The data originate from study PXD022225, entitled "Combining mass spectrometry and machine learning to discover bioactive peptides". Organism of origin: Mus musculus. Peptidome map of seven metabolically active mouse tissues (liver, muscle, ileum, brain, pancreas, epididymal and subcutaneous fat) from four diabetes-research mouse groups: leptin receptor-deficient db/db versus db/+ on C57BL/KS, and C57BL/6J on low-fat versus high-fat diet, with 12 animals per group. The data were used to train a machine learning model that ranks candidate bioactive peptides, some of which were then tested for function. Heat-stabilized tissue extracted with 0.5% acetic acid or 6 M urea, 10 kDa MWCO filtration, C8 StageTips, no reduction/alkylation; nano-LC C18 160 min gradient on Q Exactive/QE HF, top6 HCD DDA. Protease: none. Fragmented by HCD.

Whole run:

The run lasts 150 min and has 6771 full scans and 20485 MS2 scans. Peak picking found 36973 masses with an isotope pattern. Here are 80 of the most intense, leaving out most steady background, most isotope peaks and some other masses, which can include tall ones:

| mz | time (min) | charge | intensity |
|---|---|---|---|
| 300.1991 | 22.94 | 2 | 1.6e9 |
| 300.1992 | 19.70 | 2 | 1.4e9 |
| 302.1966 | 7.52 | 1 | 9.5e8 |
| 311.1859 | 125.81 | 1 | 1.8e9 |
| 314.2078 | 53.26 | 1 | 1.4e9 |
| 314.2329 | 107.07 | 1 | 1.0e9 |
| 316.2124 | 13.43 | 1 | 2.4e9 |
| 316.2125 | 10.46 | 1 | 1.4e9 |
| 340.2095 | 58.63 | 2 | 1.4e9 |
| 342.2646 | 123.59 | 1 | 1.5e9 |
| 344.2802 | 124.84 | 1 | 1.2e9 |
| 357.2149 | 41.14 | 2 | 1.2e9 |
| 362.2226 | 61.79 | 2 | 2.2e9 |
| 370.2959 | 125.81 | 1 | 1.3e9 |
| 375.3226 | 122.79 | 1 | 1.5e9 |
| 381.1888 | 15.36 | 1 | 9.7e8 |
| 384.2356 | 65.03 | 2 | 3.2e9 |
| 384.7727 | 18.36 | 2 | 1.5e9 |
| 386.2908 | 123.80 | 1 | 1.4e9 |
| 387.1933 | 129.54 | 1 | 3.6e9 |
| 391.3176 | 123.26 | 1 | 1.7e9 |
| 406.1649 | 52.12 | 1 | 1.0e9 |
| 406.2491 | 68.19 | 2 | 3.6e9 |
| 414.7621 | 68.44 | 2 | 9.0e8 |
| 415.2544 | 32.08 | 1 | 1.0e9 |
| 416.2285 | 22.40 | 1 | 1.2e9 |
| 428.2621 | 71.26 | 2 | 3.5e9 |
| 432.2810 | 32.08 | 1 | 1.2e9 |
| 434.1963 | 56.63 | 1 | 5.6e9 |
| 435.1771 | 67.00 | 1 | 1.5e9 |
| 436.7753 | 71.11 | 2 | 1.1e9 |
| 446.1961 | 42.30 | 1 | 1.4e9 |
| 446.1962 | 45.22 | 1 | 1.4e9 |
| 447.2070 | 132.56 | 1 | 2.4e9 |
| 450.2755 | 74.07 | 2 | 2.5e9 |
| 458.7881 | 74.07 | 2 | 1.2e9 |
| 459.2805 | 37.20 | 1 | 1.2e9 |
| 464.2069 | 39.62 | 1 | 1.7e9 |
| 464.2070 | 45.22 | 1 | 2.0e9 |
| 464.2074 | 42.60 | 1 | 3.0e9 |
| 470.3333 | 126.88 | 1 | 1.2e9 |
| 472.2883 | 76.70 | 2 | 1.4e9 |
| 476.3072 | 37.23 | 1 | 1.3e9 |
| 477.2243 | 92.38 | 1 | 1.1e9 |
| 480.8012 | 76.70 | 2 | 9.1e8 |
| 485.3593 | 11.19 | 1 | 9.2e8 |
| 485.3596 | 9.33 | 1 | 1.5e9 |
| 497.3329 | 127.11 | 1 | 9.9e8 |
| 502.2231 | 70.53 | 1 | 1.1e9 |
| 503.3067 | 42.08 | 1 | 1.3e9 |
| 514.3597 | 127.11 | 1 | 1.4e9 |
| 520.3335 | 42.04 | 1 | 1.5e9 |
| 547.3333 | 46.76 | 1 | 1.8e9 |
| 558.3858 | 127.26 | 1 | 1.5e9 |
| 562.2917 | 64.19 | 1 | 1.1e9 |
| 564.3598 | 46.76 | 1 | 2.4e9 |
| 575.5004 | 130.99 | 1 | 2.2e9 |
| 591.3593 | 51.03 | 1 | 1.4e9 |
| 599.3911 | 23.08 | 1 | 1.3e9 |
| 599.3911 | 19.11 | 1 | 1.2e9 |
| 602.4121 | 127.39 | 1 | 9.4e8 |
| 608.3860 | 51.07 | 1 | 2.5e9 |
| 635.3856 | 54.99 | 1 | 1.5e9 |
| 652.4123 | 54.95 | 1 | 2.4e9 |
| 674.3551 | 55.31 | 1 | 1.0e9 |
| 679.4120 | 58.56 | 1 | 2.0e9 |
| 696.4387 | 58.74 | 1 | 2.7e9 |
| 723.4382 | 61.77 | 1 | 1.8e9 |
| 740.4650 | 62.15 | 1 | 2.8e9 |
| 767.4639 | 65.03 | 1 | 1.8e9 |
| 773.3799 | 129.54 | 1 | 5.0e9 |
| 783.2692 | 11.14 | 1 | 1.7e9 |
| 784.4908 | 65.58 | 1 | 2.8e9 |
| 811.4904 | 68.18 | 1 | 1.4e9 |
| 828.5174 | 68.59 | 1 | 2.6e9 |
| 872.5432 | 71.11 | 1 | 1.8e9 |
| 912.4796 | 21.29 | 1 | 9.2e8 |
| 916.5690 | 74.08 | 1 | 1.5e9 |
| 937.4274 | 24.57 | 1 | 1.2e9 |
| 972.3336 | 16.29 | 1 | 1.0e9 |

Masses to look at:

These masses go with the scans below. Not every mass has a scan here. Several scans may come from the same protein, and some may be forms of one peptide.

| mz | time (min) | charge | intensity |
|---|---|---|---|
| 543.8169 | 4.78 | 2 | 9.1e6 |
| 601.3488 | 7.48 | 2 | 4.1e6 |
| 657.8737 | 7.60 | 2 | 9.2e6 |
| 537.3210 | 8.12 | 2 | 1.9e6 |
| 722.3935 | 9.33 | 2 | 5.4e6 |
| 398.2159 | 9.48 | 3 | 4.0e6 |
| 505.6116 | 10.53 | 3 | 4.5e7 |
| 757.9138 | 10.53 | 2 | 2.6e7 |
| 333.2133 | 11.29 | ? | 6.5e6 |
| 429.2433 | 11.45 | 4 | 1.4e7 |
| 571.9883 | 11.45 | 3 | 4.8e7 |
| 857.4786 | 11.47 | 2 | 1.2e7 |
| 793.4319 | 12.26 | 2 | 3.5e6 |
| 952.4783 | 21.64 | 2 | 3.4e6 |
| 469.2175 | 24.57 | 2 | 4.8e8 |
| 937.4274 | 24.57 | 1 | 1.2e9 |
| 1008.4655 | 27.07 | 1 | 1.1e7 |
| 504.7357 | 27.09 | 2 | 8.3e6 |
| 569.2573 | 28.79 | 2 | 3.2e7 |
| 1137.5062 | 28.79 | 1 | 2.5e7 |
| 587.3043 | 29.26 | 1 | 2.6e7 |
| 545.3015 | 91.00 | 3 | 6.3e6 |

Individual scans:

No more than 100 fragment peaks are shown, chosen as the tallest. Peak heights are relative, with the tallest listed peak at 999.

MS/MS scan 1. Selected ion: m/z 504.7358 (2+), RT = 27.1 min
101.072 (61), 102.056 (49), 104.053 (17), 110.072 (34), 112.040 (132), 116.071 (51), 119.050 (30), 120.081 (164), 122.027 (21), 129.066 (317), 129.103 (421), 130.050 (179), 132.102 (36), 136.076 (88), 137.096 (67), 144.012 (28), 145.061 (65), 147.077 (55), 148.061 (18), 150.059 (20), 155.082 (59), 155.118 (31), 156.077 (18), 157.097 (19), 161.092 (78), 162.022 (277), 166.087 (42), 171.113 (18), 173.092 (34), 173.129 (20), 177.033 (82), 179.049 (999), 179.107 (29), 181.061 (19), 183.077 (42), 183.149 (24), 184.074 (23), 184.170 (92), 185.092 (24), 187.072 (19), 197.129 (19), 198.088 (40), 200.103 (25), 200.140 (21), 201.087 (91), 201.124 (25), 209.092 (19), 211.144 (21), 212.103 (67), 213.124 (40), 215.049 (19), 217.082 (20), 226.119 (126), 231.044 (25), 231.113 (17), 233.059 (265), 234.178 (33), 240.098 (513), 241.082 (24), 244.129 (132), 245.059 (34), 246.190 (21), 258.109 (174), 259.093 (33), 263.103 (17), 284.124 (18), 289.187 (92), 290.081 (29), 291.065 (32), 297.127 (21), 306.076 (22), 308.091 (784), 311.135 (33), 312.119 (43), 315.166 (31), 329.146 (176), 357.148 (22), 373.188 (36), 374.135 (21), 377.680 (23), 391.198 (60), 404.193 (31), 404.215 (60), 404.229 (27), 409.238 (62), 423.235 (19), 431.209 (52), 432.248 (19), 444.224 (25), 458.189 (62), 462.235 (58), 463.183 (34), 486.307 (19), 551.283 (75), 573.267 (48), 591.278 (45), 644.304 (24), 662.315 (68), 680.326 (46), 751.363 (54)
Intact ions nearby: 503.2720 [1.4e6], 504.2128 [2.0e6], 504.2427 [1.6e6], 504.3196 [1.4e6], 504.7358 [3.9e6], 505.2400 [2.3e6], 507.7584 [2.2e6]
What it could be:
#1 [+42.0106]-SQAEFDKAA - 99%
Annotation:
m/z 161.09: y2
m/z 289.19: y3
m/z 404.22: y4
m/z 551.28: y5
m/z 680.33: y6
m/z 751.36: y7
m/z 130.05: b1
m/z 258.11: b2
m/z 329.15: b3
m/z 458.19: b4
m/z 662.32: y6-H2O
m/z 431.21: y8-H2O 2+
m/z 240.10: b2-H2O
m/z 241.08: b2-NH3
m/z 311.14: b3-H2O
m/z 312.12: b3-NH3
m/z 102.06: a1
m/z 315.17: int(DKA)
m/z 391.20: int(FDK)
m/z 462.24: int(FDKA)
m/z 463.18: int(AEFD)
m/z 101.07: immonium Q
m/z 120.08: immonium F

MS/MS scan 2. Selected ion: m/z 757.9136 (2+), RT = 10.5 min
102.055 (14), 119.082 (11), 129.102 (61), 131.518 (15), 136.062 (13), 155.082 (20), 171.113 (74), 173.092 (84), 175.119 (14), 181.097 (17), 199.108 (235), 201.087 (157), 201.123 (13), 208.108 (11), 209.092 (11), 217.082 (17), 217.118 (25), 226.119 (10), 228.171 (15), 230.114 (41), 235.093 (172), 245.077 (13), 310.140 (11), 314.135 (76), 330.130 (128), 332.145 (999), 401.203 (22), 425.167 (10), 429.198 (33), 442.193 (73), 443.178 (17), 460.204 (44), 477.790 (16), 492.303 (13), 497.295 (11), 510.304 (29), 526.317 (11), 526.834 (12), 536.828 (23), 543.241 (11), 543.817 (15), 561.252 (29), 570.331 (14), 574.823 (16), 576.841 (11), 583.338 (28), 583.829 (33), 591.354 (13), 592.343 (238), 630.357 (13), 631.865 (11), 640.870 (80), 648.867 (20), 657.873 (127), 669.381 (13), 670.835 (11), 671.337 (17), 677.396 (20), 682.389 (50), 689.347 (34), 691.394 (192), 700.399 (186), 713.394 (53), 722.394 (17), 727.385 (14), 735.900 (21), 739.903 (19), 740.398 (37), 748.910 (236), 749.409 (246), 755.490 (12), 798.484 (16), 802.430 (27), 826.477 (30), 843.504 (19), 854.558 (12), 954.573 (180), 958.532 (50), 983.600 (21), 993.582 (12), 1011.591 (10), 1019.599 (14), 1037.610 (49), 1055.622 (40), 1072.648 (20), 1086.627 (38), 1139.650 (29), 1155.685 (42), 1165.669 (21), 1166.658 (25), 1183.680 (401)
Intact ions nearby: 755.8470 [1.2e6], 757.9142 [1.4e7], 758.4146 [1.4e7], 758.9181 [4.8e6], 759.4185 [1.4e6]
What it could be:
#1 AEEVKRLKTQPTD - 99%
Annotation:
m/z 235.09: y2
m/z 332.15: y3
m/z 460.20: y4
m/z 561.25: y5
m/z 689.35: y6
m/z 802.43: y7
m/z 958.53: y8
m/z 1086.63: y9
m/z 543.82: y9 2+
m/z 657.87: y11 2+
m/z 722.39: y12 2+
m/z 201.09: b2
m/z 330.13: b3
m/z 429.20: b4
m/z 713.39: b6
m/z 826.48: b7
m/z 954.57: b8
m/z 477.79: b8 2+
m/z 1055.62: b9
m/z 1183.68: b10
m/z 592.34: b10 2+
m/z 640.87: b11 2+
m/z 691.39: b12 2+
m/z 217.08: y2-H2O
m/z 314.14: y3-H2O
m/z 442.19: y4-H2O
m/z 443.18: y4-NH3
m/z 543.24: y5-H2O
m/z 671.34: y6-H2O
m/z 648.87: y11-H2O 2+
m/z 1037.61: b9-H2O
m/z 1165.67: b10-H2O
m/z 1166.66: b10-NH3
m/z 583.34: b10-H2O 2+
m/z 583.83: b10-NH3 2+
m/z 631.87: b11-H2O 2+
m/z 682.39: b12-H2O 2+
m/z 173.09: a2
m/z 401.20: a4
m/z 798.48: a7
m/z 1155.69: a10
m/z 748.91: prec-H2O 2+
m/z 171.11: int(PT-CO)
m/z 181.10: int(PT-H2O)
m/z 199.11: int(PT)
m/z 226.12: int(QP)
m/z 228.17: int(VK)
m/z 230.11: int(TQ)
m/z 102.06: immonium E
m/z 749.41: prec-H2O 2+ isotope

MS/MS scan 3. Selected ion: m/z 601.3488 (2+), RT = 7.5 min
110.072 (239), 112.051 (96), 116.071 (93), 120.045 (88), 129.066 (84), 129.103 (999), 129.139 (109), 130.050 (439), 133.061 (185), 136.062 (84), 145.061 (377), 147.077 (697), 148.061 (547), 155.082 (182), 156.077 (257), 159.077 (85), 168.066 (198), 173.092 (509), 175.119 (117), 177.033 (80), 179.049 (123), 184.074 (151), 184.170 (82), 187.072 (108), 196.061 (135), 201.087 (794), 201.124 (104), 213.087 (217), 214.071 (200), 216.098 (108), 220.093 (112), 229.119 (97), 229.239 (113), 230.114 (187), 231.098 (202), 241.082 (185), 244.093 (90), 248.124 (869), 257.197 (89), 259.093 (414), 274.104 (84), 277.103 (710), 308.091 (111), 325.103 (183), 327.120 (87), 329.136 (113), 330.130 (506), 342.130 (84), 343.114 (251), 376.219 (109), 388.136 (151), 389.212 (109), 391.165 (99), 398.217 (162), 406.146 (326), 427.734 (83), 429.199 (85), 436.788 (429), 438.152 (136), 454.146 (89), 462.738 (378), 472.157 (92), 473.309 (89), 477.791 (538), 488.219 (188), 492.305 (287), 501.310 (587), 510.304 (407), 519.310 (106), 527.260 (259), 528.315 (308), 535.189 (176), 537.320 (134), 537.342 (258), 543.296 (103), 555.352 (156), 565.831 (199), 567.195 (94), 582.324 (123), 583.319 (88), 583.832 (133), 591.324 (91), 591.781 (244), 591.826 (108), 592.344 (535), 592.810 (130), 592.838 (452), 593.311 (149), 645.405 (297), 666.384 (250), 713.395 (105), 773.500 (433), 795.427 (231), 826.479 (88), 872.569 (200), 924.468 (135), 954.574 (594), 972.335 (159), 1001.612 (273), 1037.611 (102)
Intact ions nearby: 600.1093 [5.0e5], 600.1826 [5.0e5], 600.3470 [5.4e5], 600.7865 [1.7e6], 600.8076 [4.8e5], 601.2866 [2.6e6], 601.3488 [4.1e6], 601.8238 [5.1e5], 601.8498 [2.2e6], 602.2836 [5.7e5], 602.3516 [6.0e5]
Relative to scan 2, this peptide measures about 313.13 Da lighter. Shared peaks include that scan's b2, b3, b4, b6, b7, b8 and b8 2+. Shifted by that mass: scan 2's y4 to 147.08 (y1 here), y5 to 248.12 (y2 here), y6 to 376.22 (y3 here), y8 to 645.41 (y5 here), y9 to 773.50 (y6 here).
What it could be:
#1 AEEVKRLKTQ - 99%
Annotation:
m/z 147.08: y1
m/z 248.12: y2
m/z 376.22: y3
m/z 645.41: y5
m/z 773.50: y6
m/z 872.57: y7
m/z 436.79: y7 2+
m/z 1001.61: y8
m/z 501.31: y8 2+
m/z 565.83: y9 2+
m/z 201.09: b2
m/z 330.13: b3
m/z 429.20: b4
m/z 713.40: b6
m/z 826.48: b7
m/z 954.57: b8
m/z 477.79: b8 2+
m/z 528.32: b9 2+
m/z 129.07: y1-H2O
m/z 130.05: y1-NH3
m/z 230.11: y2-H2O
m/z 231.10: y2-NH3
m/z 492.31: y8-H2O 2+
m/z 1037.61: b9-H2O
m/z 519.31: b9-H2O 2+
m/z 173.09: a2
m/z 592.34: prec-H2O 2+
m/z 592.84: prec-NH3 2+
m/z 201.12: int(EV-CO)
m/z 229.12: int(EV)
m/z 241.08: int(EE-H2O)
m/z 259.09: int(EE)

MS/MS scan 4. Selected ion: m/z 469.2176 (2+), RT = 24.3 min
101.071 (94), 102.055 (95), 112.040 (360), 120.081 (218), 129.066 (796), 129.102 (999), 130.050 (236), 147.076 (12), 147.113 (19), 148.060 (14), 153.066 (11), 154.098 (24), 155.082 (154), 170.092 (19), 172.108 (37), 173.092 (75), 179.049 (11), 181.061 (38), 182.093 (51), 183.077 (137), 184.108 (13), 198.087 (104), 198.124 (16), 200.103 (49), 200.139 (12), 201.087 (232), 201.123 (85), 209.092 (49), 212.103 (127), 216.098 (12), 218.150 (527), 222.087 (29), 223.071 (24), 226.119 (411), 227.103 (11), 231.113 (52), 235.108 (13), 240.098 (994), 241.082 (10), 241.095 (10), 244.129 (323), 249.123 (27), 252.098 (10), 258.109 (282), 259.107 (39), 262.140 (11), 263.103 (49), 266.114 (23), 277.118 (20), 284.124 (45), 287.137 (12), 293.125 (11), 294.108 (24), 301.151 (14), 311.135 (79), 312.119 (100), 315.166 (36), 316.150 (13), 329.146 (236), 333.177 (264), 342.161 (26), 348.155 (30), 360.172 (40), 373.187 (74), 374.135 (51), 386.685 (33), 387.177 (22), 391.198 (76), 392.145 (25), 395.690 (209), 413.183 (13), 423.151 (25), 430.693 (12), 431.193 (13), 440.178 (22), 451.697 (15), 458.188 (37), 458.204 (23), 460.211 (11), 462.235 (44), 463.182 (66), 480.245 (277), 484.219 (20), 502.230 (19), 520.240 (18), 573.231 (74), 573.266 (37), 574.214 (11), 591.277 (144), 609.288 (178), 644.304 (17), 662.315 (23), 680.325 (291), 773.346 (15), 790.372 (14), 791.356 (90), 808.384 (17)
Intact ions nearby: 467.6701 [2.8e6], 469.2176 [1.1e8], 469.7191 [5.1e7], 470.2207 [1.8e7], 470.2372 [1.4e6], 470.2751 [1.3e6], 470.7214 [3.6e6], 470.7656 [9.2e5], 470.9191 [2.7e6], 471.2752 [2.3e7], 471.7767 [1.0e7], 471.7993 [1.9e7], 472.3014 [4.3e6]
Against scan 1, this peptide measures about 71.04 Da lighter. Shared peaks include scan 1's b1, b2, b3 and b4. Shifted by that mass: scan 1's y3 to 218.15 (y2 here), y4 to 333.18 (y3 here), y5 to 480.25 (y4 here), y6 to 609.29 (y5 here), y7 to 680.33 (y6 here).
What it could be:
#1 [+42.0106]-SQAEFDKA - 99%
Annotation:
m/z 218.15: y2
m/z 333.18: y3
m/z 480.25: y4
m/z 609.29: y5
m/z 680.33: y6
m/z 808.38: y7
m/z 130.05: b1
m/z 258.11: b2
m/z 329.15: b3
m/z 458.19: b4
m/z 200.14: y2-H2O
m/z 201.12: y2-NH3
m/z 315.17: y3-H2O
m/z 316.15: y3-NH3
m/z 462.24: y4-H2O
m/z 591.28: y5-H2O
m/z 662.32: y6-H2O
m/z 790.37: y7-H2O
m/z 791.36: y7-NH3
m/z 395.69: y7-H2O 2+
m/z 240.10: b2-H2O
m/z 241.08: b2-NH3
m/z 311.14: b3-H2O
m/z 312.12: b3-NH3
m/z 440.18: b4-H2O
m/z 102.06: a1
m/z 301.15: a3
m/z 460.21: prec-H2O 2+
m/z 172.11: int(QA-CO)
m/z 173.09: int(AE-CO)
m/z 183.08: int(AE-H2O)
m/z 200.10: int(QA)
m/z 201.09: int(AE)
m/z 235.11: int(FD-CO)
m/z 244.13: int(DK)
m/z 249.12: int(EF-CO)
m/z 259.11: int(EF-H2O)
m/z 263.10: int(FD)
m/z 277.12: int(EF)
m/z 348.16: int(AEF)
m/z 374.14: int(EFD-H2O)
m/z 391.20: int(FDK)
m/z 392.15: int(EFD)
m/z 463.18: int(AEFD)
m/z 520.24: int(EFDK)
m/z 101.07: immonium Q
m/z 120.08: immonium F

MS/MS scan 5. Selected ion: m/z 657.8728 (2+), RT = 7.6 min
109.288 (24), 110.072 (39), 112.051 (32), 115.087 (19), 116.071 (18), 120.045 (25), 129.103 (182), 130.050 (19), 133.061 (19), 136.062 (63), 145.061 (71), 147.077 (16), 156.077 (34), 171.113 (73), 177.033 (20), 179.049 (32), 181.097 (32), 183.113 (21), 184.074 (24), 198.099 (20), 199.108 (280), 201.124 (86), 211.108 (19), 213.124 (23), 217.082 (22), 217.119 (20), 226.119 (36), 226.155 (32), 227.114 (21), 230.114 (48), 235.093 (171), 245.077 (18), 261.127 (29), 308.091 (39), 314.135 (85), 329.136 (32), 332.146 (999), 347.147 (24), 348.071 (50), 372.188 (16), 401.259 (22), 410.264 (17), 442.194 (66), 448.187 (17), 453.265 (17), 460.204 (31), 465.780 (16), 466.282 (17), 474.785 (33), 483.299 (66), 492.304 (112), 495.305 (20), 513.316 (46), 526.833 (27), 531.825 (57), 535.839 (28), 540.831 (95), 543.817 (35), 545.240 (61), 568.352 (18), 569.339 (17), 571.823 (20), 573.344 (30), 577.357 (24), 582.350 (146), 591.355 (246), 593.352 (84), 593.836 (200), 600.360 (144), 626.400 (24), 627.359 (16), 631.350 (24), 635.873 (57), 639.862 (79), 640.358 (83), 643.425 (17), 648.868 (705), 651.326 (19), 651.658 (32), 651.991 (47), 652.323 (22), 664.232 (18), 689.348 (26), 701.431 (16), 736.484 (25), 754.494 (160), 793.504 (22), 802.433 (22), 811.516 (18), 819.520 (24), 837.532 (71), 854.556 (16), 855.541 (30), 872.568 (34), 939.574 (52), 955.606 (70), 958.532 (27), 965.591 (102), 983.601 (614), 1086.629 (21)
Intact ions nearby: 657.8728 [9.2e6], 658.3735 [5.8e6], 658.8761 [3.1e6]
Relative to scan 2, the neutral mass is about 200.08 Da lighter. Recurring here: scan 2's y2, y3, y4, y6, y7, y8, y9 and y9 2+. Moved by the same mass: that scan's b6 to 513.32 (b4 here), b7 to 626.40 (b5 here), b8 to 754.49 (b6 here), b9 to 855.54 (b7 here), b10 to 983.60 (b8 here).
What it could be:
#1 EVKRLKTQPTD - 99%
Annotation:
m/z 235.09: y2
m/z 332.15: y3
m/z 460.20: y4
m/z 689.35: y6
m/z 802.43: y7
m/z 958.53: y8
m/z 1086.63: y9
m/z 543.82: y9 2+
m/z 593.35: y10 2+
m/z 513.32: b4
m/z 626.40: b5
m/z 754.49: b6
m/z 855.54: b7
m/z 983.60: b8
m/z 492.30: b8 2+
m/z 540.83: b9 2+
m/z 591.36: b10 2+
m/z 217.08: y2-H2O
m/z 314.14: y3-H2O
m/z 442.19: y4-H2O
m/z 211.11: b2-H2O
m/z 495.31: b4-H2O
m/z 736.48: b6-H2O
m/z 837.53: b7-H2O
m/z 965.59: b8-H2O
m/z 483.30: b8-H2O 2+
m/z 531.83: b9-H2O 2+
m/z 582.35: b10-H2O 2+
m/z 201.12: a2
m/z 955.61: a8
m/z 648.87: prec-H2O 2+
m/z 171.11: int(PT-CO)
m/z 181.10: int(PT-H2O)
m/z 199.11: int(PT)
m/z 226.12: int(QP)
m/z 230.11: int(TQ)

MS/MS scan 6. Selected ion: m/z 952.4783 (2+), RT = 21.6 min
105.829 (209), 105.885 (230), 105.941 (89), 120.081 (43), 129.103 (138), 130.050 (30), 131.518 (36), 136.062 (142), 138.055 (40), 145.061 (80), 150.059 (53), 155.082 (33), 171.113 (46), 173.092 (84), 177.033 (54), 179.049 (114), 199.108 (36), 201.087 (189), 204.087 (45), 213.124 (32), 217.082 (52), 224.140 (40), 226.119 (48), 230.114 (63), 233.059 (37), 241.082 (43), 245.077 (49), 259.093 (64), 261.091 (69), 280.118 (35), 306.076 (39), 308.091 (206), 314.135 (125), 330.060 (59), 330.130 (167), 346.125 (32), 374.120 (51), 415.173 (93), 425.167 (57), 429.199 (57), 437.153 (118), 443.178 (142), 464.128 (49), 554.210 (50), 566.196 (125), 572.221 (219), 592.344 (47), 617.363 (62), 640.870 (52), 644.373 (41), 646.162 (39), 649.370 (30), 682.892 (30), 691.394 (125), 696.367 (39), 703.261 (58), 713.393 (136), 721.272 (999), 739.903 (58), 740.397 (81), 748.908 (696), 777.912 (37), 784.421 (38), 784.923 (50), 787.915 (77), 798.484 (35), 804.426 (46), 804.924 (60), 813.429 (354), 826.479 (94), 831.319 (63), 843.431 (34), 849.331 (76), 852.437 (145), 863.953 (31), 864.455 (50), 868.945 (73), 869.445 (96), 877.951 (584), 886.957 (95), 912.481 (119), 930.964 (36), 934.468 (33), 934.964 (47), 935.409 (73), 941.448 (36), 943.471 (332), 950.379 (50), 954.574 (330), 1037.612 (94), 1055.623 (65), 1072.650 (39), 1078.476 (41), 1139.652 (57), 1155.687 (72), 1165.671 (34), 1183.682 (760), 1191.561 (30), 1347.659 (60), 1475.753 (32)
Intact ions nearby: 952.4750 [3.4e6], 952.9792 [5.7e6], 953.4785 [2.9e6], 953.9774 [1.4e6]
Against scan 2, this peptide measures about 389.13 Da heavier. Shared peaks include that scan's b6, b7, b8, b9, b10, b10 2+, b11 2+ and b12 2+. Moved by the same mass: that scan's y3 to 721.27 (y6 here), y4 to 849.33 (y7 here), y5 to 950.38 (y8 here), y6 to 1078.48 (y9 here), y7 to 1191.56 (y10 here).
What it could be:
#1 AEEVKRLKTQPTDEEM - 99%
Annotation:
m/z 150.06: y1
m/z 721.27: y6
m/z 849.33: y7
m/z 950.38: y8
m/z 1078.48: y9
m/z 1191.56: y10
m/z 1347.66: y11
m/z 1475.75: y12
m/z 787.92: y13 2+
m/z 852.44: y14 2+
m/z 201.09: b2
m/z 330.13: b3
m/z 429.20: b4
m/z 713.39: b6
m/z 826.48: b7
m/z 954.57: b8
m/z 1055.62: b9
m/z 1183.68: b10
m/z 592.34: b10 2+
m/z 640.87: b11 2+
m/z 691.39: b12 2+
m/z 748.91: b13 2+
m/z 813.43: b14 2+
m/z 877.95: b15 2+
m/z 261.09: y2-H2O
m/z 703.26: y6-H2O
m/z 831.32: y7-H2O
m/z 843.43: y14-H2O 2+
m/z 696.37: b6-NH3
m/z 1037.61: b9-H2O
m/z 1165.67: b10-H2O
m/z 739.90: b13-H2O 2+
m/z 740.40: b13-NH3 2+
m/z 804.43: b14-H2O 2+
m/z 804.92: b14-NH3 2+
m/z 868.95: b15-H2O 2+
m/z 869.45: b15-NH3 2+
m/z 173.09: a2
m/z 798.48: a7
m/z 1155.69: a10
m/z 943.47: prec-H2O 2+
m/z 171.11: int(PT-CO)
m/z 199.11: int(PT)
m/z 217.08: int(TD)
m/z 226.12: int(QP)
m/z 230.11: int(TQ)
m/z 241.08: int(EE-H2O)
m/z 245.08: int(DE)
m/z 259.09: int(EE)
m/z 314.14: int(PTD)
m/z 346.13: int(TDE)
m/z 374.12: int(DEE)
m/z 443.18: int(PTDE)
m/z 572.22: int(PTDEE)

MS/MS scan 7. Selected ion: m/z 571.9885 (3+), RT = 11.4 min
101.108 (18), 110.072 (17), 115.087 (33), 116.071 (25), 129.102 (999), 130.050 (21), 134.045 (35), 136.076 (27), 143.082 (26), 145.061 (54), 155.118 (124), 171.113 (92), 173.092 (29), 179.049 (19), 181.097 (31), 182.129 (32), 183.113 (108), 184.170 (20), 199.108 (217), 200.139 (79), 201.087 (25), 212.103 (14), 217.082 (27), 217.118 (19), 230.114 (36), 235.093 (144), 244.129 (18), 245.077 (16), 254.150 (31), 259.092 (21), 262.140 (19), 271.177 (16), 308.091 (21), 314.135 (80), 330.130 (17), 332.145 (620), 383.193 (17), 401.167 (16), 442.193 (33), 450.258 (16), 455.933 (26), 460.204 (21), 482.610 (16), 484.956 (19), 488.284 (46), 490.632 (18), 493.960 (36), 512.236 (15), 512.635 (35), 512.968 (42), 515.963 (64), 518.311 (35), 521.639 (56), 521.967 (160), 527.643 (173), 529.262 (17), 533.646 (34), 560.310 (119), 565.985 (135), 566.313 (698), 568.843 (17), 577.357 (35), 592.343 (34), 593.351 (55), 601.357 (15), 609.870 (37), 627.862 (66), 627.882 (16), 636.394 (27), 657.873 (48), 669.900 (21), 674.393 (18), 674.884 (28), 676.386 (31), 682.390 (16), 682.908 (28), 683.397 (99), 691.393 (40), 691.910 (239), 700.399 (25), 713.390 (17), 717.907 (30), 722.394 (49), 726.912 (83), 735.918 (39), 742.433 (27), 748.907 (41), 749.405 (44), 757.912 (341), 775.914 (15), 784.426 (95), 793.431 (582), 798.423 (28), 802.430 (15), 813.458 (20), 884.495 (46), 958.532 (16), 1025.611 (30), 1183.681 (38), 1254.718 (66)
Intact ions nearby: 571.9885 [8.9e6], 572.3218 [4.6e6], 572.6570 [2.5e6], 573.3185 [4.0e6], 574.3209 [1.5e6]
Compared with scan 2, this peptide measures about 199.13 Da heavier. Recurring here: that scan's y2, y3, y4, y7, y8, y11 2+ and y12 2+. Shifted by that mass, divided by the ion's charge: that scan's b3 to 529.26 (b5 here), b7 to 1025.61 (b9 here), b8 2+ to 577.36 (b10 2+ here), b10 2+ to 691.91 (b12 2+ here).
What it could be:
#1 KAAEEVKRLKTQPTD - 99%
Annotation:
m/z 134.05: y1
m/z 235.09: y2
m/z 332.15: y3
m/z 460.20: y4
m/z 802.43: y7
m/z 958.53: y8
m/z 593.35: y10 2+
m/z 657.87: y11 2+
m/z 722.39: y12 2+
m/z 757.91: y13 2+
m/z 793.43: y14 2+
m/z 200.14: b2
m/z 271.18: b3
m/z 529.26: b5
m/z 1025.61: b9
m/z 577.36: b10 2+
m/z 627.88: b11 2+
m/z 691.91: b12 2+
m/z 217.08: y2-H2O
m/z 314.14: y3-H2O
m/z 442.19: y4-H2O
m/z 784.43: y7-H2O
m/z 713.39: y12-H2O 2+
m/z 748.91: y13-H2O 2+
m/z 749.41: y13-NH3 2+
m/z 182.13: b2-H2O
m/z 183.11: b2-NH3
m/z 254.15: b3-NH3
m/z 383.19: b4-NH3
m/z 512.24: b5-NH3
m/z 568.84: b10-NH3 2+
m/z 682.91: b12-H2O 2+
m/z 683.40: b12-NH3 2+
m/z 101.11: a1
m/z 565.99: prec-H2O 3+
m/z 566.31: prec-NH3 3+
m/z 115.09: int(AA-CO)
m/z 143.08: int(AA)
m/z 171.11: int(PT-CO)
m/z 173.09: int(AE-CO)
m/z 181.10: int(PT-H2O)
m/z 199.11: int(PT)
m/z 201.09: int(AE)
m/z 212.10: int(TQ-H2O)
m/z 230.11: int(TQ)
m/z 259.09: int(EE)
m/z 330.13: int(AEE)
m/z 401.17: int(AAEE)

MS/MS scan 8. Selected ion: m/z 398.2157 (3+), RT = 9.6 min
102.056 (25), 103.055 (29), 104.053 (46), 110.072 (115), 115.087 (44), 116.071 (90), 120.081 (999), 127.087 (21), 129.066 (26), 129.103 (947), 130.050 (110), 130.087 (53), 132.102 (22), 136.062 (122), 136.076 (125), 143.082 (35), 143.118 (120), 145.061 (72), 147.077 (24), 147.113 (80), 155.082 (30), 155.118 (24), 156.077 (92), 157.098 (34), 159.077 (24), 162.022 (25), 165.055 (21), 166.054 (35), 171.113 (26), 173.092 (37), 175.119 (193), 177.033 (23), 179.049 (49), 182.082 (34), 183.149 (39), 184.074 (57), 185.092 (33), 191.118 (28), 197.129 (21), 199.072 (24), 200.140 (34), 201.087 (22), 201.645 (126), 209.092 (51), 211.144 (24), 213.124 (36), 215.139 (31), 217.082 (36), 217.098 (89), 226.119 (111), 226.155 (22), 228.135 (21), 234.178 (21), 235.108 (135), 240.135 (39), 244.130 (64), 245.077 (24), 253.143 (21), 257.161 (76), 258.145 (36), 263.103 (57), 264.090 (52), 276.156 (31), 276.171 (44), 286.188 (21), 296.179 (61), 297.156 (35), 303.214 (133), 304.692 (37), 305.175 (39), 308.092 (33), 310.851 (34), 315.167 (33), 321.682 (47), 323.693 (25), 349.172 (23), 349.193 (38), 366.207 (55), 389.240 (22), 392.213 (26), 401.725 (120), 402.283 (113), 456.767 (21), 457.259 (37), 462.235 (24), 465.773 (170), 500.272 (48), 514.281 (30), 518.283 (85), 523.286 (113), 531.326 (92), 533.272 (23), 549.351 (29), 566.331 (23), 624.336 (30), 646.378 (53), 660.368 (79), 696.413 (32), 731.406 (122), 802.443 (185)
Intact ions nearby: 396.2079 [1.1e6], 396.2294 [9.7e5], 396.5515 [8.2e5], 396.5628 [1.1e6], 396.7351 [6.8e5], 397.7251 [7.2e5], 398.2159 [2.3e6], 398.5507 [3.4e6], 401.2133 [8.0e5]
What it could be:
#1 FDKAAEEVKR - 99%
Annotation:
m/z 175.12: y1
m/z 303.21: y2
m/z 402.28: y3
m/z 201.65: y3 2+
m/z 531.33: y4
m/z 660.37: y5
m/z 731.41: y6
m/z 366.21: y6 2+
m/z 802.44: y7
m/z 401.73: y7 2+
m/z 465.77: y8 2+
m/z 310.85: y8 3+
m/z 523.29: y9 2+
m/z 349.19: y9 3+
m/z 263.10: b2
m/z 462.24: b4
m/z 533.27: b5
m/z 286.19: y2-NH3
m/z 257.16: y4-H2O 2+
m/z 321.68: y5-H2O 2+
m/z 456.77: y8-H2O 2+
m/z 457.26: y8-NH3 2+
m/z 514.28: y9-H2O 2+
m/z 235.11: a2
m/z 392.21: prec-H2O 3+
m/z 115.09: int(AA-CO)
m/z 143.08: int(AA)
m/z 173.09: int(AE-CO)
m/z 200.14: int(KA)
m/z 201.09: int(AE)
m/z 244.13: int(DK)
m/z 315.17: int(DKA)
m/z 102.06: immonium E
m/z 120.08: immonium F

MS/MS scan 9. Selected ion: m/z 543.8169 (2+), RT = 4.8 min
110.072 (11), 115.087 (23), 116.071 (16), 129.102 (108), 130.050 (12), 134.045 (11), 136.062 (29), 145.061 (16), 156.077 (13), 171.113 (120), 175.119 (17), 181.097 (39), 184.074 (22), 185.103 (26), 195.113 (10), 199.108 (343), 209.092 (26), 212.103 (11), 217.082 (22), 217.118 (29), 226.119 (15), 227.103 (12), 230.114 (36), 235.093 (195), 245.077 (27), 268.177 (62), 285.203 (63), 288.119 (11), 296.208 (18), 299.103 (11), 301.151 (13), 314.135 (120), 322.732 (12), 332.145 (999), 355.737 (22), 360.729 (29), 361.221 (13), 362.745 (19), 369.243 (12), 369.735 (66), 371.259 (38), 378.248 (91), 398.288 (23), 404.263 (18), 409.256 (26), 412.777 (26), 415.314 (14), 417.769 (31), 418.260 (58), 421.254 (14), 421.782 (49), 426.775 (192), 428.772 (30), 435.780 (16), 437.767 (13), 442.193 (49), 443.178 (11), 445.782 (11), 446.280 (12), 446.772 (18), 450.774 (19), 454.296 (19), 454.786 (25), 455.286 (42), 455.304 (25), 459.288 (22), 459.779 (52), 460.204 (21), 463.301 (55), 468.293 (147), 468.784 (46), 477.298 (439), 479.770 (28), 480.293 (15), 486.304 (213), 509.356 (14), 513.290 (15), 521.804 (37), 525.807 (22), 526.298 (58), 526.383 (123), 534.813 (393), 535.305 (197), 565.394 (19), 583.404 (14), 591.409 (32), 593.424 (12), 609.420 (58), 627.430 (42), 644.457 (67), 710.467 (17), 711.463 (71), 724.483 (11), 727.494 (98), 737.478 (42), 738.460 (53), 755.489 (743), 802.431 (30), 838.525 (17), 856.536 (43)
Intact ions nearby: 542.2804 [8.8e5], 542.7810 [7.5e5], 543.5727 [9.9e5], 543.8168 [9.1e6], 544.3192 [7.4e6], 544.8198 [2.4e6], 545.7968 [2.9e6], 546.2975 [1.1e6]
Against scan 5, this peptide measures about 228.11 Da lighter. Recurring here: that scan's y2, y3, y4 and y7. Moved by the same mass: scan 5's b4 to 285.20 (b2 here), b5 to 398.29 (b3 here), b6 to 526.38 (b4 here), b7 to 627.43 (b5 here), b8 to 755.49 (b6 here).
What it could be:
#1 KRLKTQPTD - 99%
Annotation:
m/z 134.05: y1
m/z 235.09: y2
m/z 332.15: y3
m/z 460.20: y4
m/z 802.43: y7
m/z 479.77: y8 2+
m/z 285.20: b2
m/z 398.29: b3
m/z 526.38: b4
m/z 627.43: b5
m/z 755.49: b6
m/z 378.25: b6 2+
m/z 426.78: b7 2+
m/z 477.30: b8 2+
m/z 217.08: y2-H2O
m/z 314.14: y3-H2O
m/z 442.19: y4-H2O
m/z 443.18: y4-NH3
m/z 268.18: b2-NH3
m/z 509.36: b4-NH3
m/z 609.42: b5-H2O
m/z 737.48: b6-H2O
m/z 738.46: b6-NH3
m/z 369.24: b6-H2O 2+
m/z 369.74: b6-NH3 2+
m/z 417.77: b7-H2O 2+
m/z 418.26: b7-NH3 2+
m/z 468.29: b8-H2O 2+
m/z 468.78: b8-NH3 2+
m/z 727.49: a6
m/z 534.81: prec-H2O 2+
m/z 535.31: prec-NH3 2+
m/z 171.11: int(PT-CO)
m/z 181.10: int(PT-H2O)
m/z 199.11: int(PT)
m/z 212.10: int(TQ-H2O)
m/z 226.12: int(QP)
m/z 230.11: int(TQ)

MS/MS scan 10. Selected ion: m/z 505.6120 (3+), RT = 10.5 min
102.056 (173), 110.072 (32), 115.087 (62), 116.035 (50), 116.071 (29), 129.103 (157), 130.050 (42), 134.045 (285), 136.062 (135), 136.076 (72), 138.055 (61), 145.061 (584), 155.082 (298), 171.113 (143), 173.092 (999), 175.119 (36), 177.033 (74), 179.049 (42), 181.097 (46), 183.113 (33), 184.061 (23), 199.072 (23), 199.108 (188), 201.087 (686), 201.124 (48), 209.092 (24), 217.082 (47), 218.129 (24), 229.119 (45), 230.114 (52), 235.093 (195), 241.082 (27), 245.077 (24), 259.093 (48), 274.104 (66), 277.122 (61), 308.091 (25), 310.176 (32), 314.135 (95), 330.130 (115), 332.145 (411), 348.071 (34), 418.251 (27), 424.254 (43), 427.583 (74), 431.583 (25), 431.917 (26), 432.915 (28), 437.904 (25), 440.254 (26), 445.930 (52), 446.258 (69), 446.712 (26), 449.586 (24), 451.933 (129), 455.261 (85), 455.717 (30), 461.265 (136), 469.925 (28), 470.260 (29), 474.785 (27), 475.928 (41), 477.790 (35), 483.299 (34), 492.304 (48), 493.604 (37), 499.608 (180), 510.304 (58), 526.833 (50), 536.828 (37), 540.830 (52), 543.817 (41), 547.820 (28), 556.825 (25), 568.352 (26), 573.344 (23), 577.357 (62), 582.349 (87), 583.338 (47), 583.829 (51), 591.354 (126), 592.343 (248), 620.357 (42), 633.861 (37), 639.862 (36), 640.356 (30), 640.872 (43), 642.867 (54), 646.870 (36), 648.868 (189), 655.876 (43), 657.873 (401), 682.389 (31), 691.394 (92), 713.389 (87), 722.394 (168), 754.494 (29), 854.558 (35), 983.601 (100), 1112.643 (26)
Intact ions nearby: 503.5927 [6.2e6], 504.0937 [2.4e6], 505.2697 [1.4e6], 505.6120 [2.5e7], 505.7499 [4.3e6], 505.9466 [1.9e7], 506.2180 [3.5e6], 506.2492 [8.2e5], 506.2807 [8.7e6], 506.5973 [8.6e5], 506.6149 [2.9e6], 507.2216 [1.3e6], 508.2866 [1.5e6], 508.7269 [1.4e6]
Same neutral mass as scan 2, in a different charge state and at about the same time. Shared peaks include scan 2's b10 2+, b11 2+, b12 2+, y2, y3, y9 2+, y11 2+ and y12 2+.
What it could be:
#1 AEEVKRLKTQPTD - 99%
Annotation:
m/z 134.05: y1
m/z 235.09: y2
m/z 332.15: y3
m/z 543.82: y9 2+
m/z 657.87: y11 2+
m/z 722.39: y12 2+
m/z 201.09: b2
m/z 330.13: b3
m/z 713.39: b6
m/z 477.79: b8 2+
m/z 592.34: b10 2+
m/z 640.87: b11 2+
m/z 691.39: b12 2+
m/z 116.04: y1-H2O
m/z 217.08: y2-H2O
m/z 314.14: y3-H2O
m/z 648.87: y11-H2O 2+
m/z 583.34: b10-H2O 2+
m/z 583.83: b10-NH3 2+
m/z 682.39: b12-H2O 2+
m/z 173.09: a2
m/z 499.61: prec-H2O 3+
m/z 171.11: int(PT-CO)
m/z 181.10: int(PT-H2O)
m/z 199.11: int(PT)
m/z 201.12: int(EV-CO)
m/z 229.12: int(EV)
m/z 230.11: int(TQ)
m/z 241.08: int(EE-H2O)
m/z 259.09: int(EE)
m/z 455.26: int(KTQP)
m/z 102.06: immonium E

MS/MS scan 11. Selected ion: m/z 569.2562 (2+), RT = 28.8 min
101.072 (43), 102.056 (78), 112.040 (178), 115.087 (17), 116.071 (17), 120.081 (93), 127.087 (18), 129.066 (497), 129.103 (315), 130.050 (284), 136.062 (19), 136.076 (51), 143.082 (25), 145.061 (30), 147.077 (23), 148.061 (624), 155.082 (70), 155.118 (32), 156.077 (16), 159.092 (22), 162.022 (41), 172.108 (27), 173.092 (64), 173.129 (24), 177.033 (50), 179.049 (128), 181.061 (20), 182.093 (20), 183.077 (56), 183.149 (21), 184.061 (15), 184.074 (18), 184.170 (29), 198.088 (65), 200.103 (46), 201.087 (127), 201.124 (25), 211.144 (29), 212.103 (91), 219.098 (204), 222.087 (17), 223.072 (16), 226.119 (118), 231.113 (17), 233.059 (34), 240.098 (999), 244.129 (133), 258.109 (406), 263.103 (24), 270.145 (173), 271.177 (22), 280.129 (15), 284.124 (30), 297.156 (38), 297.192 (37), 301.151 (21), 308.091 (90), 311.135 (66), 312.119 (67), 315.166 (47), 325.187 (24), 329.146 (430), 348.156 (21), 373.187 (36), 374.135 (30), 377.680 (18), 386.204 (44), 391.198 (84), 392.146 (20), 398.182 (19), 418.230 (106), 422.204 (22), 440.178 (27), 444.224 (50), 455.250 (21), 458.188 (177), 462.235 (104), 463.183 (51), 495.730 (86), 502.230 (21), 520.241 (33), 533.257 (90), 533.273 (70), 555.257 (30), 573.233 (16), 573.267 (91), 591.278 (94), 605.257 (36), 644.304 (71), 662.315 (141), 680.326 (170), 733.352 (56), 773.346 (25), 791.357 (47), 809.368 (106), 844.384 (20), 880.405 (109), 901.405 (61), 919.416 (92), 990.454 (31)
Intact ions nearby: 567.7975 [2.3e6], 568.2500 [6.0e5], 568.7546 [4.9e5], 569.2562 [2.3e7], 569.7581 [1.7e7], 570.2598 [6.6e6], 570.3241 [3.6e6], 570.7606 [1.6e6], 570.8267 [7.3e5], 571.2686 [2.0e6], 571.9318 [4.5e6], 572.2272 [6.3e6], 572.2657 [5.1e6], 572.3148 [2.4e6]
Relative to scan 1, this peptide measures about 129.04 Da heavier. Recurring here: that scan's b1, b2, b3 and b4. Shifted by that mass: scan 1's y3 to 418.23 (y4 here), y4 to 533.26 (y5 here), y5 to 680.33 (y6 here), y6 to 809.37 (y7 here), y7 to 880.41 (y8 here).
What it could be:
#1 [+42.0106]-SQAEFDKAAE - 99%
Annotation:
m/z 148.06: y1
m/z 219.10: y2
m/z 418.23: y4
m/z 533.26: y5
m/z 680.33: y6
m/z 809.37: y7
m/z 880.41: y8
m/z 130.05: b1
m/z 258.11: b2
m/z 329.15: b3
m/z 458.19: b4
m/z 605.26: b5
m/z 919.42: b8
m/z 990.45: b9
m/z 495.73: b9 2+
m/z 201.09: y2-H2O
m/z 662.32: y6-H2O
m/z 791.36: y7-H2O
m/z 240.10: b2-H2O
m/z 311.14: b3-H2O
m/z 312.12: b3-NH3
m/z 440.18: b4-H2O
m/z 901.41: b8-H2O
m/z 102.06: a1
m/z 301.15: a3
m/z 115.09: int(AA-CO)
m/z 143.08: int(AA)
m/z 172.11: int(QA-CO)
m/z 200.10: int(QA)
m/z 244.13: int(DK)
m/z 263.10: int(FD)
m/z 271.18: int(KAA)
m/z 315.17: int(DKA)
m/z 348.16: int(AEF)
m/z 374.14: int(EFD-H2O)
m/z 386.20: int(DKAA)
m/z 391.20: int(FDK)
m/z 392.15: int(EFD)
m/z 462.24: int(FDKA)
m/z 463.18: int(AEFD)
m/z 520.24: int(EFDK)
m/z 101.07: immonium Q
m/z 120.08: immonium F

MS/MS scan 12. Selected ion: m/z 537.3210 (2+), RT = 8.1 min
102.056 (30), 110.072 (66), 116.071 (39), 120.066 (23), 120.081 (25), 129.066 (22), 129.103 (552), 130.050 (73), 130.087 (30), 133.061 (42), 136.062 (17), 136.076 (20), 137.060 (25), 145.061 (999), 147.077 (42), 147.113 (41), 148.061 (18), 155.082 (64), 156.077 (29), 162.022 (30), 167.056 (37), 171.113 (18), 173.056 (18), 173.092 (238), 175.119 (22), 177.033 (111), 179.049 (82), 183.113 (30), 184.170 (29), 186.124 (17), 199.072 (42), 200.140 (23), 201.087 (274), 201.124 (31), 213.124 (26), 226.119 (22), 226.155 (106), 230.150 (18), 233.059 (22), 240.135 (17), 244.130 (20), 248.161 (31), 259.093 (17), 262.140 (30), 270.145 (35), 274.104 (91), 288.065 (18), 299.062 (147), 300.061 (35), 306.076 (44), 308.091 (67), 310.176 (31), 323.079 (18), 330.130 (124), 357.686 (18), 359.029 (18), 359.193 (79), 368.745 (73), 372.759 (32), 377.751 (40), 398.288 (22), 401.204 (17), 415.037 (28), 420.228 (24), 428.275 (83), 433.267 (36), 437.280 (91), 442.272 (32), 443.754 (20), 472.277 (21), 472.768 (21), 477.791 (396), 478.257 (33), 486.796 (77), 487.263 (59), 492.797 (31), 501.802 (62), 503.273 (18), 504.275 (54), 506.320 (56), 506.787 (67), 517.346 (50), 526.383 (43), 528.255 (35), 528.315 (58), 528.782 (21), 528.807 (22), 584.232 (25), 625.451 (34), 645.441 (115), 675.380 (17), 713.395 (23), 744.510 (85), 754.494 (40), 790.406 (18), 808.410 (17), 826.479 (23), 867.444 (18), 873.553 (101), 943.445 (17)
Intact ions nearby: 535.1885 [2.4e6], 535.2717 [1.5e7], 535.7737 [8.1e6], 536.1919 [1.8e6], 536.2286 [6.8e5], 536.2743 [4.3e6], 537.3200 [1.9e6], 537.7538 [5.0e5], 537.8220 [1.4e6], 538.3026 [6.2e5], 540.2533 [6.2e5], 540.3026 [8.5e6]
Against scan 3, this peptide measures about 128.06 Da lighter. Shared peaks include scan 3's b2, b3, b6, b7 and b8 2+. Moved by the same mass: scan 3's y2 to 120.07 (y1 here), y3 to 248.16 (y2 here), y5 to 517.35 (y4 here), y6 to 645.44 (y5 here), y7 to 744.51 (y6 here).
What it could be:
#1 AEEVKRLKT - 99%
Annotation:
m/z 120.07: y1
m/z 248.16: y2
m/z 517.35: y4
m/z 645.44: y5
m/z 744.51: y6
m/z 372.76: y6 2+
m/z 873.55: y7
m/z 437.28: y7 2+
m/z 501.80: y8 2+
m/z 201.09: b2
m/z 330.13: b3
m/z 713.40: b6
m/z 826.48: b7
m/z 477.79: b8 2+
m/z 102.06: y1-H2O
m/z 230.15: y2-H2O
m/z 428.28: y7-H2O 2+
m/z 492.80: y8-H2O 2+
m/z 270.15: b5-H2O 2+
m/z 173.09: a2
m/z 528.32: prec-H2O 2+
m/z 528.81: prec-NH3 2+
m/z 398.29: int(KRL)
m/z 526.38: int(KRLK)

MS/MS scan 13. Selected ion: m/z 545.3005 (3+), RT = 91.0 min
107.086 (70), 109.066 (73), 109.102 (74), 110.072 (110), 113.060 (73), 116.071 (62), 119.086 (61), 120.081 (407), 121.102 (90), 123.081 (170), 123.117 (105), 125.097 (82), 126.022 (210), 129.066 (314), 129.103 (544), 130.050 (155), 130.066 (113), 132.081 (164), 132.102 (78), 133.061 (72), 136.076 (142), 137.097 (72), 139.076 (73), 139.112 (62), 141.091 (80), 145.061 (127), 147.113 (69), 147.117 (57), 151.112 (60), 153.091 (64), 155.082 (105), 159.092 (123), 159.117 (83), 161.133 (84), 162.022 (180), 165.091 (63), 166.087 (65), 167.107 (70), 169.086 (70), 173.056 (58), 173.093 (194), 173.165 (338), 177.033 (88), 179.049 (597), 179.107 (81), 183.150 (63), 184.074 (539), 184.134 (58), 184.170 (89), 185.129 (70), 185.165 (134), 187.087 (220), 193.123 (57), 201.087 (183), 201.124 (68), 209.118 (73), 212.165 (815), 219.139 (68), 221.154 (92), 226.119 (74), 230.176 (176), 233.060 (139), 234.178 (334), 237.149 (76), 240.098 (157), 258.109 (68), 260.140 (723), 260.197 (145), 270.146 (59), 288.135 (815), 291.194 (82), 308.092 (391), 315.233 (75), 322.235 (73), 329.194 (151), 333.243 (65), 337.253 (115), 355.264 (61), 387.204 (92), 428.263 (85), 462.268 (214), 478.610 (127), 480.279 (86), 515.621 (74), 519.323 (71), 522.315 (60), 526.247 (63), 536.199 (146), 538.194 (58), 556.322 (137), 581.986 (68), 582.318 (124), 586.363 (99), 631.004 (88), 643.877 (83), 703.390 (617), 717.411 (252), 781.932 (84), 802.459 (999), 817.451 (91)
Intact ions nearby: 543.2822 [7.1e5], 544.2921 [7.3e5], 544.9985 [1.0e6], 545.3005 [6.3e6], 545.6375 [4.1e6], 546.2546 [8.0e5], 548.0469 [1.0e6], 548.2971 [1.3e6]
What it could be:
#1 AEFDKAAEEVKRLK - 90%
Annotation:
m/z 147.11: y1
m/z 260.20: y2
m/z 322.24: y5 2+
m/z 522.32: y9 2+
m/z 586.36: y10 2+
m/z 643.88: y11 2+
m/z 717.41: y12 2+
m/z 478.61: y12 3+
m/z 781.93: y13 2+
m/z 201.09: b2
m/z 129.10: y1-H2O
m/z 173.09: a2
m/z 817.45: prec 2+
m/z 120.08: immonium F

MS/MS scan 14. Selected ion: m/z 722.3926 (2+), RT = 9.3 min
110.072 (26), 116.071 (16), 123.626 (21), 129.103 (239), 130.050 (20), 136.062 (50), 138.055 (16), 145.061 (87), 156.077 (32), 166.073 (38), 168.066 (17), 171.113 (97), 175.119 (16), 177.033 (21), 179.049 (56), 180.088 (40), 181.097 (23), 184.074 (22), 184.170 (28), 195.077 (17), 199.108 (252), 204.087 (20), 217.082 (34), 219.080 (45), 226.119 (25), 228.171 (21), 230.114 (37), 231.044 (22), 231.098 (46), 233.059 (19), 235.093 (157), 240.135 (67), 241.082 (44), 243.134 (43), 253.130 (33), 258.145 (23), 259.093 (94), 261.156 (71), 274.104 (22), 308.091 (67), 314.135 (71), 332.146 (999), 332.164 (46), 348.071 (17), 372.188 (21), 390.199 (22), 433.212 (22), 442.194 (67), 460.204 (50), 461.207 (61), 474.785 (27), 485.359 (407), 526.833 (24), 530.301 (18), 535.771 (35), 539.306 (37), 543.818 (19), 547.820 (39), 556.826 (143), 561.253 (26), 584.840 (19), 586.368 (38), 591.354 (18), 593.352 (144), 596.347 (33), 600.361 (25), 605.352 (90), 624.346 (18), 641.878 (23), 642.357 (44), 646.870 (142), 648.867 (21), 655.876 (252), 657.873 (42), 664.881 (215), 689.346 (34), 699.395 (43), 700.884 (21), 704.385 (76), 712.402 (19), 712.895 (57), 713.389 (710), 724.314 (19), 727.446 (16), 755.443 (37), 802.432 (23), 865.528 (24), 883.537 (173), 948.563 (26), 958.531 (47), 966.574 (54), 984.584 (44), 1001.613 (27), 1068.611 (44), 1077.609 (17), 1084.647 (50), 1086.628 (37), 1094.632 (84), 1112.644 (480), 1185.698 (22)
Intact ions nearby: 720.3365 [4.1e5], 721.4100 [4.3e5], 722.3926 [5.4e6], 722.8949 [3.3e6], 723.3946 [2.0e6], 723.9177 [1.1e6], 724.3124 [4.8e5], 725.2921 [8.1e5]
Relative to scan 2, the neutral mass is about 71.04 Da lighter. Shared peaks include that scan's y4, y5, y6, y7, y8, y9, y9 2+ and y11 2+. Shifted by that mass: scan 2's b3 to 259.09 (b2 here), b6 to 642.36 (b5 here), b7 to 755.44 (b6 here), b8 to 883.54 (b7 here), b9 to 984.58 (b8 here).
What it could be:
#1 EEVKRLKTQPTD - 99%
Annotation:
m/z 235.09: y2
m/z 332.15: y3
m/z 460.20: y4
m/z 561.25: y5
m/z 689.35: y6
m/z 802.43: y7
m/z 958.53: y8
m/z 1086.63: y9
m/z 543.82: y9 2+
m/z 1185.70: y10
m/z 593.35: y10 2+
m/z 657.87: y11 2+
m/z 259.09: b2
m/z 642.36: b5
m/z 755.44: b6
m/z 883.54: b7
m/z 984.58: b8
m/z 1112.64: b9
m/z 556.83: b9 2+
m/z 605.35: b10 2+
m/z 655.88: b11 2+
m/z 217.08: y2-H2O
m/z 314.14: y3-H2O
m/z 442.19: y4-H2O
m/z 1068.61: y9-H2O
m/z 584.84: y10-NH3 2+
m/z 648.87: y11-H2O 2+
m/z 241.08: b2-H2O
m/z 624.35: b5-H2O
m/z 865.53: b7-H2O
m/z 966.57: b8-H2O
m/z 1094.63: b9-H2O
m/z 547.82: b9-H2O 2+
m/z 596.35: b10-H2O 2+
m/z 646.87: b11-H2O 2+
m/z 231.10: a2
m/z 727.45: a6
m/z 1084.65: a9
m/z 713.39: prec-H2O 2+
m/z 171.11: int(PT-CO)
m/z 181.10: int(PT-H2O)
m/z 199.11: int(PT)
m/z 226.12: int(QP)
m/z 228.17: int(VK)
m/z 230.11: int(TQ)

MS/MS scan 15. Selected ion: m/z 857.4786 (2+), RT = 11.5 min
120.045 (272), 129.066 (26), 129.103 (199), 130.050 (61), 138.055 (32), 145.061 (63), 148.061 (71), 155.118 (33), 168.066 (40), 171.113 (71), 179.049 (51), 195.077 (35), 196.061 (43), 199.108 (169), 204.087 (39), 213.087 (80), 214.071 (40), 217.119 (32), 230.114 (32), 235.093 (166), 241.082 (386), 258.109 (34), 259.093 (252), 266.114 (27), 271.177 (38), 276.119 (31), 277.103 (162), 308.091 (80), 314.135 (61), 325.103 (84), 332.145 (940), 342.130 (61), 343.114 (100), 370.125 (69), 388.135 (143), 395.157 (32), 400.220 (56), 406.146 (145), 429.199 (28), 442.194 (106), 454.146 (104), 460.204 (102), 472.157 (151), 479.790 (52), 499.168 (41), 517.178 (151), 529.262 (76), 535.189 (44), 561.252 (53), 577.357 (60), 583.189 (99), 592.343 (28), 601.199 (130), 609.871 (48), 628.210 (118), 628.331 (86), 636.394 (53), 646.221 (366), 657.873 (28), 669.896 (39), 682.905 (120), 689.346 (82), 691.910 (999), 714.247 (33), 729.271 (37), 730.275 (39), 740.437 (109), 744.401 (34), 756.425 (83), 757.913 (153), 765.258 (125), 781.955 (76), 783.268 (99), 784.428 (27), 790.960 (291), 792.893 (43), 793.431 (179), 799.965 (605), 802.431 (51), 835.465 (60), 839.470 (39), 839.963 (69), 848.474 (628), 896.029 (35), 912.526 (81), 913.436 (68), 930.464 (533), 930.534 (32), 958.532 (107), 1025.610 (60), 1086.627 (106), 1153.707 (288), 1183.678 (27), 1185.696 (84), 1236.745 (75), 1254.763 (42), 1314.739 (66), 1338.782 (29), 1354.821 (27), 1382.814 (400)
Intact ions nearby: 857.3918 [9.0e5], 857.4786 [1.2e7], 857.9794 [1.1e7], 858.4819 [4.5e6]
The same neutral mass as scan 7, at another charge and at about the same time. The peaks in common include scan 7's y2, y3, y4, y7, y8, y11 2+, y13 2+ and y14 2+.
What it could be:
#1 KAAEEVKRLKTQPTD - 99%
Annotation:
m/z 235.09: y2
m/z 332.15: y3
m/z 460.20: y4
m/z 561.25: y5
m/z 689.35: y6
m/z 802.43: y7
m/z 958.53: y8
m/z 1086.63: y9
m/z 1185.70: y10
m/z 1314.74: y11
m/z 657.87: y11 2+
m/z 757.91: y13 2+
m/z 793.43: y14 2+
m/z 271.18: b3
m/z 400.22: b4
m/z 529.26: b5
m/z 628.33: b6
m/z 756.43: b7
m/z 912.53: b8
m/z 1025.61: b9
m/z 1153.71: b10
m/z 577.36: b10 2+
m/z 1254.76: b11
m/z 1382.81: b12
m/z 691.91: b12 2+
m/z 740.44: b13 2+
m/z 790.96: b14 2+
m/z 314.14: y3-H2O
m/z 442.19: y4-H2O
m/z 784.43: y7-H2O
m/z 1236.75: b11-H2O
m/z 682.91: b12-H2O 2+
m/z 781.96: b14-H2O 2+
m/z 1354.82: a12
m/z 848.47: prec-H2O 2+
m/z 171.11: int(PT-CO)
m/z 199.11: int(PT)
m/z 230.11: int(TQ)
m/z 241.08: int(EE-H2O)
m/z 259.09: int(EE)
m/z 429.20: int(AEEV)

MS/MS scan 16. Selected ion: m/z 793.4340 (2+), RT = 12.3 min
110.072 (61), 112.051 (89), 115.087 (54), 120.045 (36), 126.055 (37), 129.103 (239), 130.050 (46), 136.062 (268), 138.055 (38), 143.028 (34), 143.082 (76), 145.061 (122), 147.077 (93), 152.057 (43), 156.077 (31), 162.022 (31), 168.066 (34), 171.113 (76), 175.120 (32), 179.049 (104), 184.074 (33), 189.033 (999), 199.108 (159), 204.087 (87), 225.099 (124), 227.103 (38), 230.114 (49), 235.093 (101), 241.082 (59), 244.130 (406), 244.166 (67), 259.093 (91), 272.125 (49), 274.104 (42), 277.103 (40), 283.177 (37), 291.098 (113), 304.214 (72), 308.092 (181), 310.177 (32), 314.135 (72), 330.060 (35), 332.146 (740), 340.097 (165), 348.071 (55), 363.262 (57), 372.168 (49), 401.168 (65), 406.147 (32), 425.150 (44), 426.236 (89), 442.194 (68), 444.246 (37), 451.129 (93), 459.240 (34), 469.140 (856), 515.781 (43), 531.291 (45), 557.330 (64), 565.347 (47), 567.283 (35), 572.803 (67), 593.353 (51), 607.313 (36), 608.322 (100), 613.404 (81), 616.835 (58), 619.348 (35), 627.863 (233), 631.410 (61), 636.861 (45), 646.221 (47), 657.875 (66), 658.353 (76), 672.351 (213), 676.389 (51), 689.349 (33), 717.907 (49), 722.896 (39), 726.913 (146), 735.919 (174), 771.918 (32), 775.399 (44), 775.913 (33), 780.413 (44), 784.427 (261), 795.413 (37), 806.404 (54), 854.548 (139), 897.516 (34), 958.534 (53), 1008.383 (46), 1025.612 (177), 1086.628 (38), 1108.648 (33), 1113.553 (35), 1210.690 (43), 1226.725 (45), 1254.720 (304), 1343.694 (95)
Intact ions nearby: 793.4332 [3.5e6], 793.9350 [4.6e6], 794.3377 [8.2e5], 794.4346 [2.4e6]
Against scan 10, this peptide measures about 71.04 Da heavier. The peaks in common include scan 10's y2, y3 and y11 2+. Shifted by that mass, divided by the ion's charge: that scan's b2 to 272.13 (b3 here), b3 to 401.17 (b4 here), b6 to 784.43 (b7 here), b10 2+ to 627.86 (b11 2+ here), b11 2+ to 676.39 (b12 2+ here).
What it could be:
#1 AAEEVKRLKTQPTD - 99%
Annotation:
m/z 235.09: y2
m/z 332.15: y3
m/z 689.35: y6
m/z 958.53: y8
m/z 1086.63: y9
m/z 593.35: y10 2+
m/z 657.88: y11 2+
m/z 143.08: b2
m/z 272.13: b3
m/z 401.17: b4
m/z 784.43: b7
m/z 897.52: b8
m/z 1025.61: b9
m/z 1254.72: b11
m/z 627.86: b11 2+
m/z 676.39: b12 2+
m/z 726.91: b13 2+
m/z 314.14: y3-H2O
m/z 442.19: y4-H2O
m/z 1108.65: b10-H2O
m/z 619.35: b11-NH3 2+
m/z 717.91: b13-H2O 2+
m/z 115.09: a2
m/z 244.13: a3
m/z 1226.73: a11

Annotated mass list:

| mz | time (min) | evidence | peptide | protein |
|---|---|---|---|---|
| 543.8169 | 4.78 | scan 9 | KRLKTQPTD | Dbi |
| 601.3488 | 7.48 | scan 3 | AEEVKRLKTQ | Dbi |
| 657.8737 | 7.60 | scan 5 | EVKRLKTQPTD | Dbi |
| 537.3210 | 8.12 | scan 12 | AEEVKRLKT | Dbi |
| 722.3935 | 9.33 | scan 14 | EEVKRLKTQPTD | Dbi |
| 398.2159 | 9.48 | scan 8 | FDKAAEEVKR | Dbi |
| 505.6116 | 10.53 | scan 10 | AEEVKRLKTQPTD | Dbi |
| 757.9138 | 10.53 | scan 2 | AEEVKRLKTQPTD | Dbi |
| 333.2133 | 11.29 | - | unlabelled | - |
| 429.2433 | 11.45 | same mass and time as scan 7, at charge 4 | KAAEEVKRLKTQPTD | Dbi |
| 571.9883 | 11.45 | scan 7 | KAAEEVKRLKTQPTD | Dbi |
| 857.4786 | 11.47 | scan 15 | KAAEEVKRLKTQPTD | Dbi |
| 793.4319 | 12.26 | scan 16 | AAEEVKRLKTQPTD | Dbi |
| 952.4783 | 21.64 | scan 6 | AEEVKRLKTQPTDEEM | Dbi |
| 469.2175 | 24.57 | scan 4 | [+42.0106]-SQAEFDKA | Dbi |
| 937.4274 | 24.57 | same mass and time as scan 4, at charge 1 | [+42.0106]-SQAEFDKA | Dbi |
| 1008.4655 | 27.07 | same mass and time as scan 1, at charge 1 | [+42.0106]-SQAEFDKAA | Dbi |
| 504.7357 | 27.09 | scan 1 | [+42.0106]-SQAEFDKAA | Dbi |
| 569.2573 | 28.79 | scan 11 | [+42.0106]-SQAEFDKAAE | Dbi |
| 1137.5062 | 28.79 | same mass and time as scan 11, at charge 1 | [+42.0106]-SQAEFDKAAE | Dbi |
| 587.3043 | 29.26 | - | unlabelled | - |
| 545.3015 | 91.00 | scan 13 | AEFDKAAEEVKRLK | Dbi |

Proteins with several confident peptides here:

- Scans 1, 2, 3, 4, 5, 6, 7, 8, 9, 10, 11, 12, 13, 14, 15 and 16: 14 peptides of Acyl-CoA-binding protein (Dbi, P31786). These scans cover residues 2-25 of its 87 residues.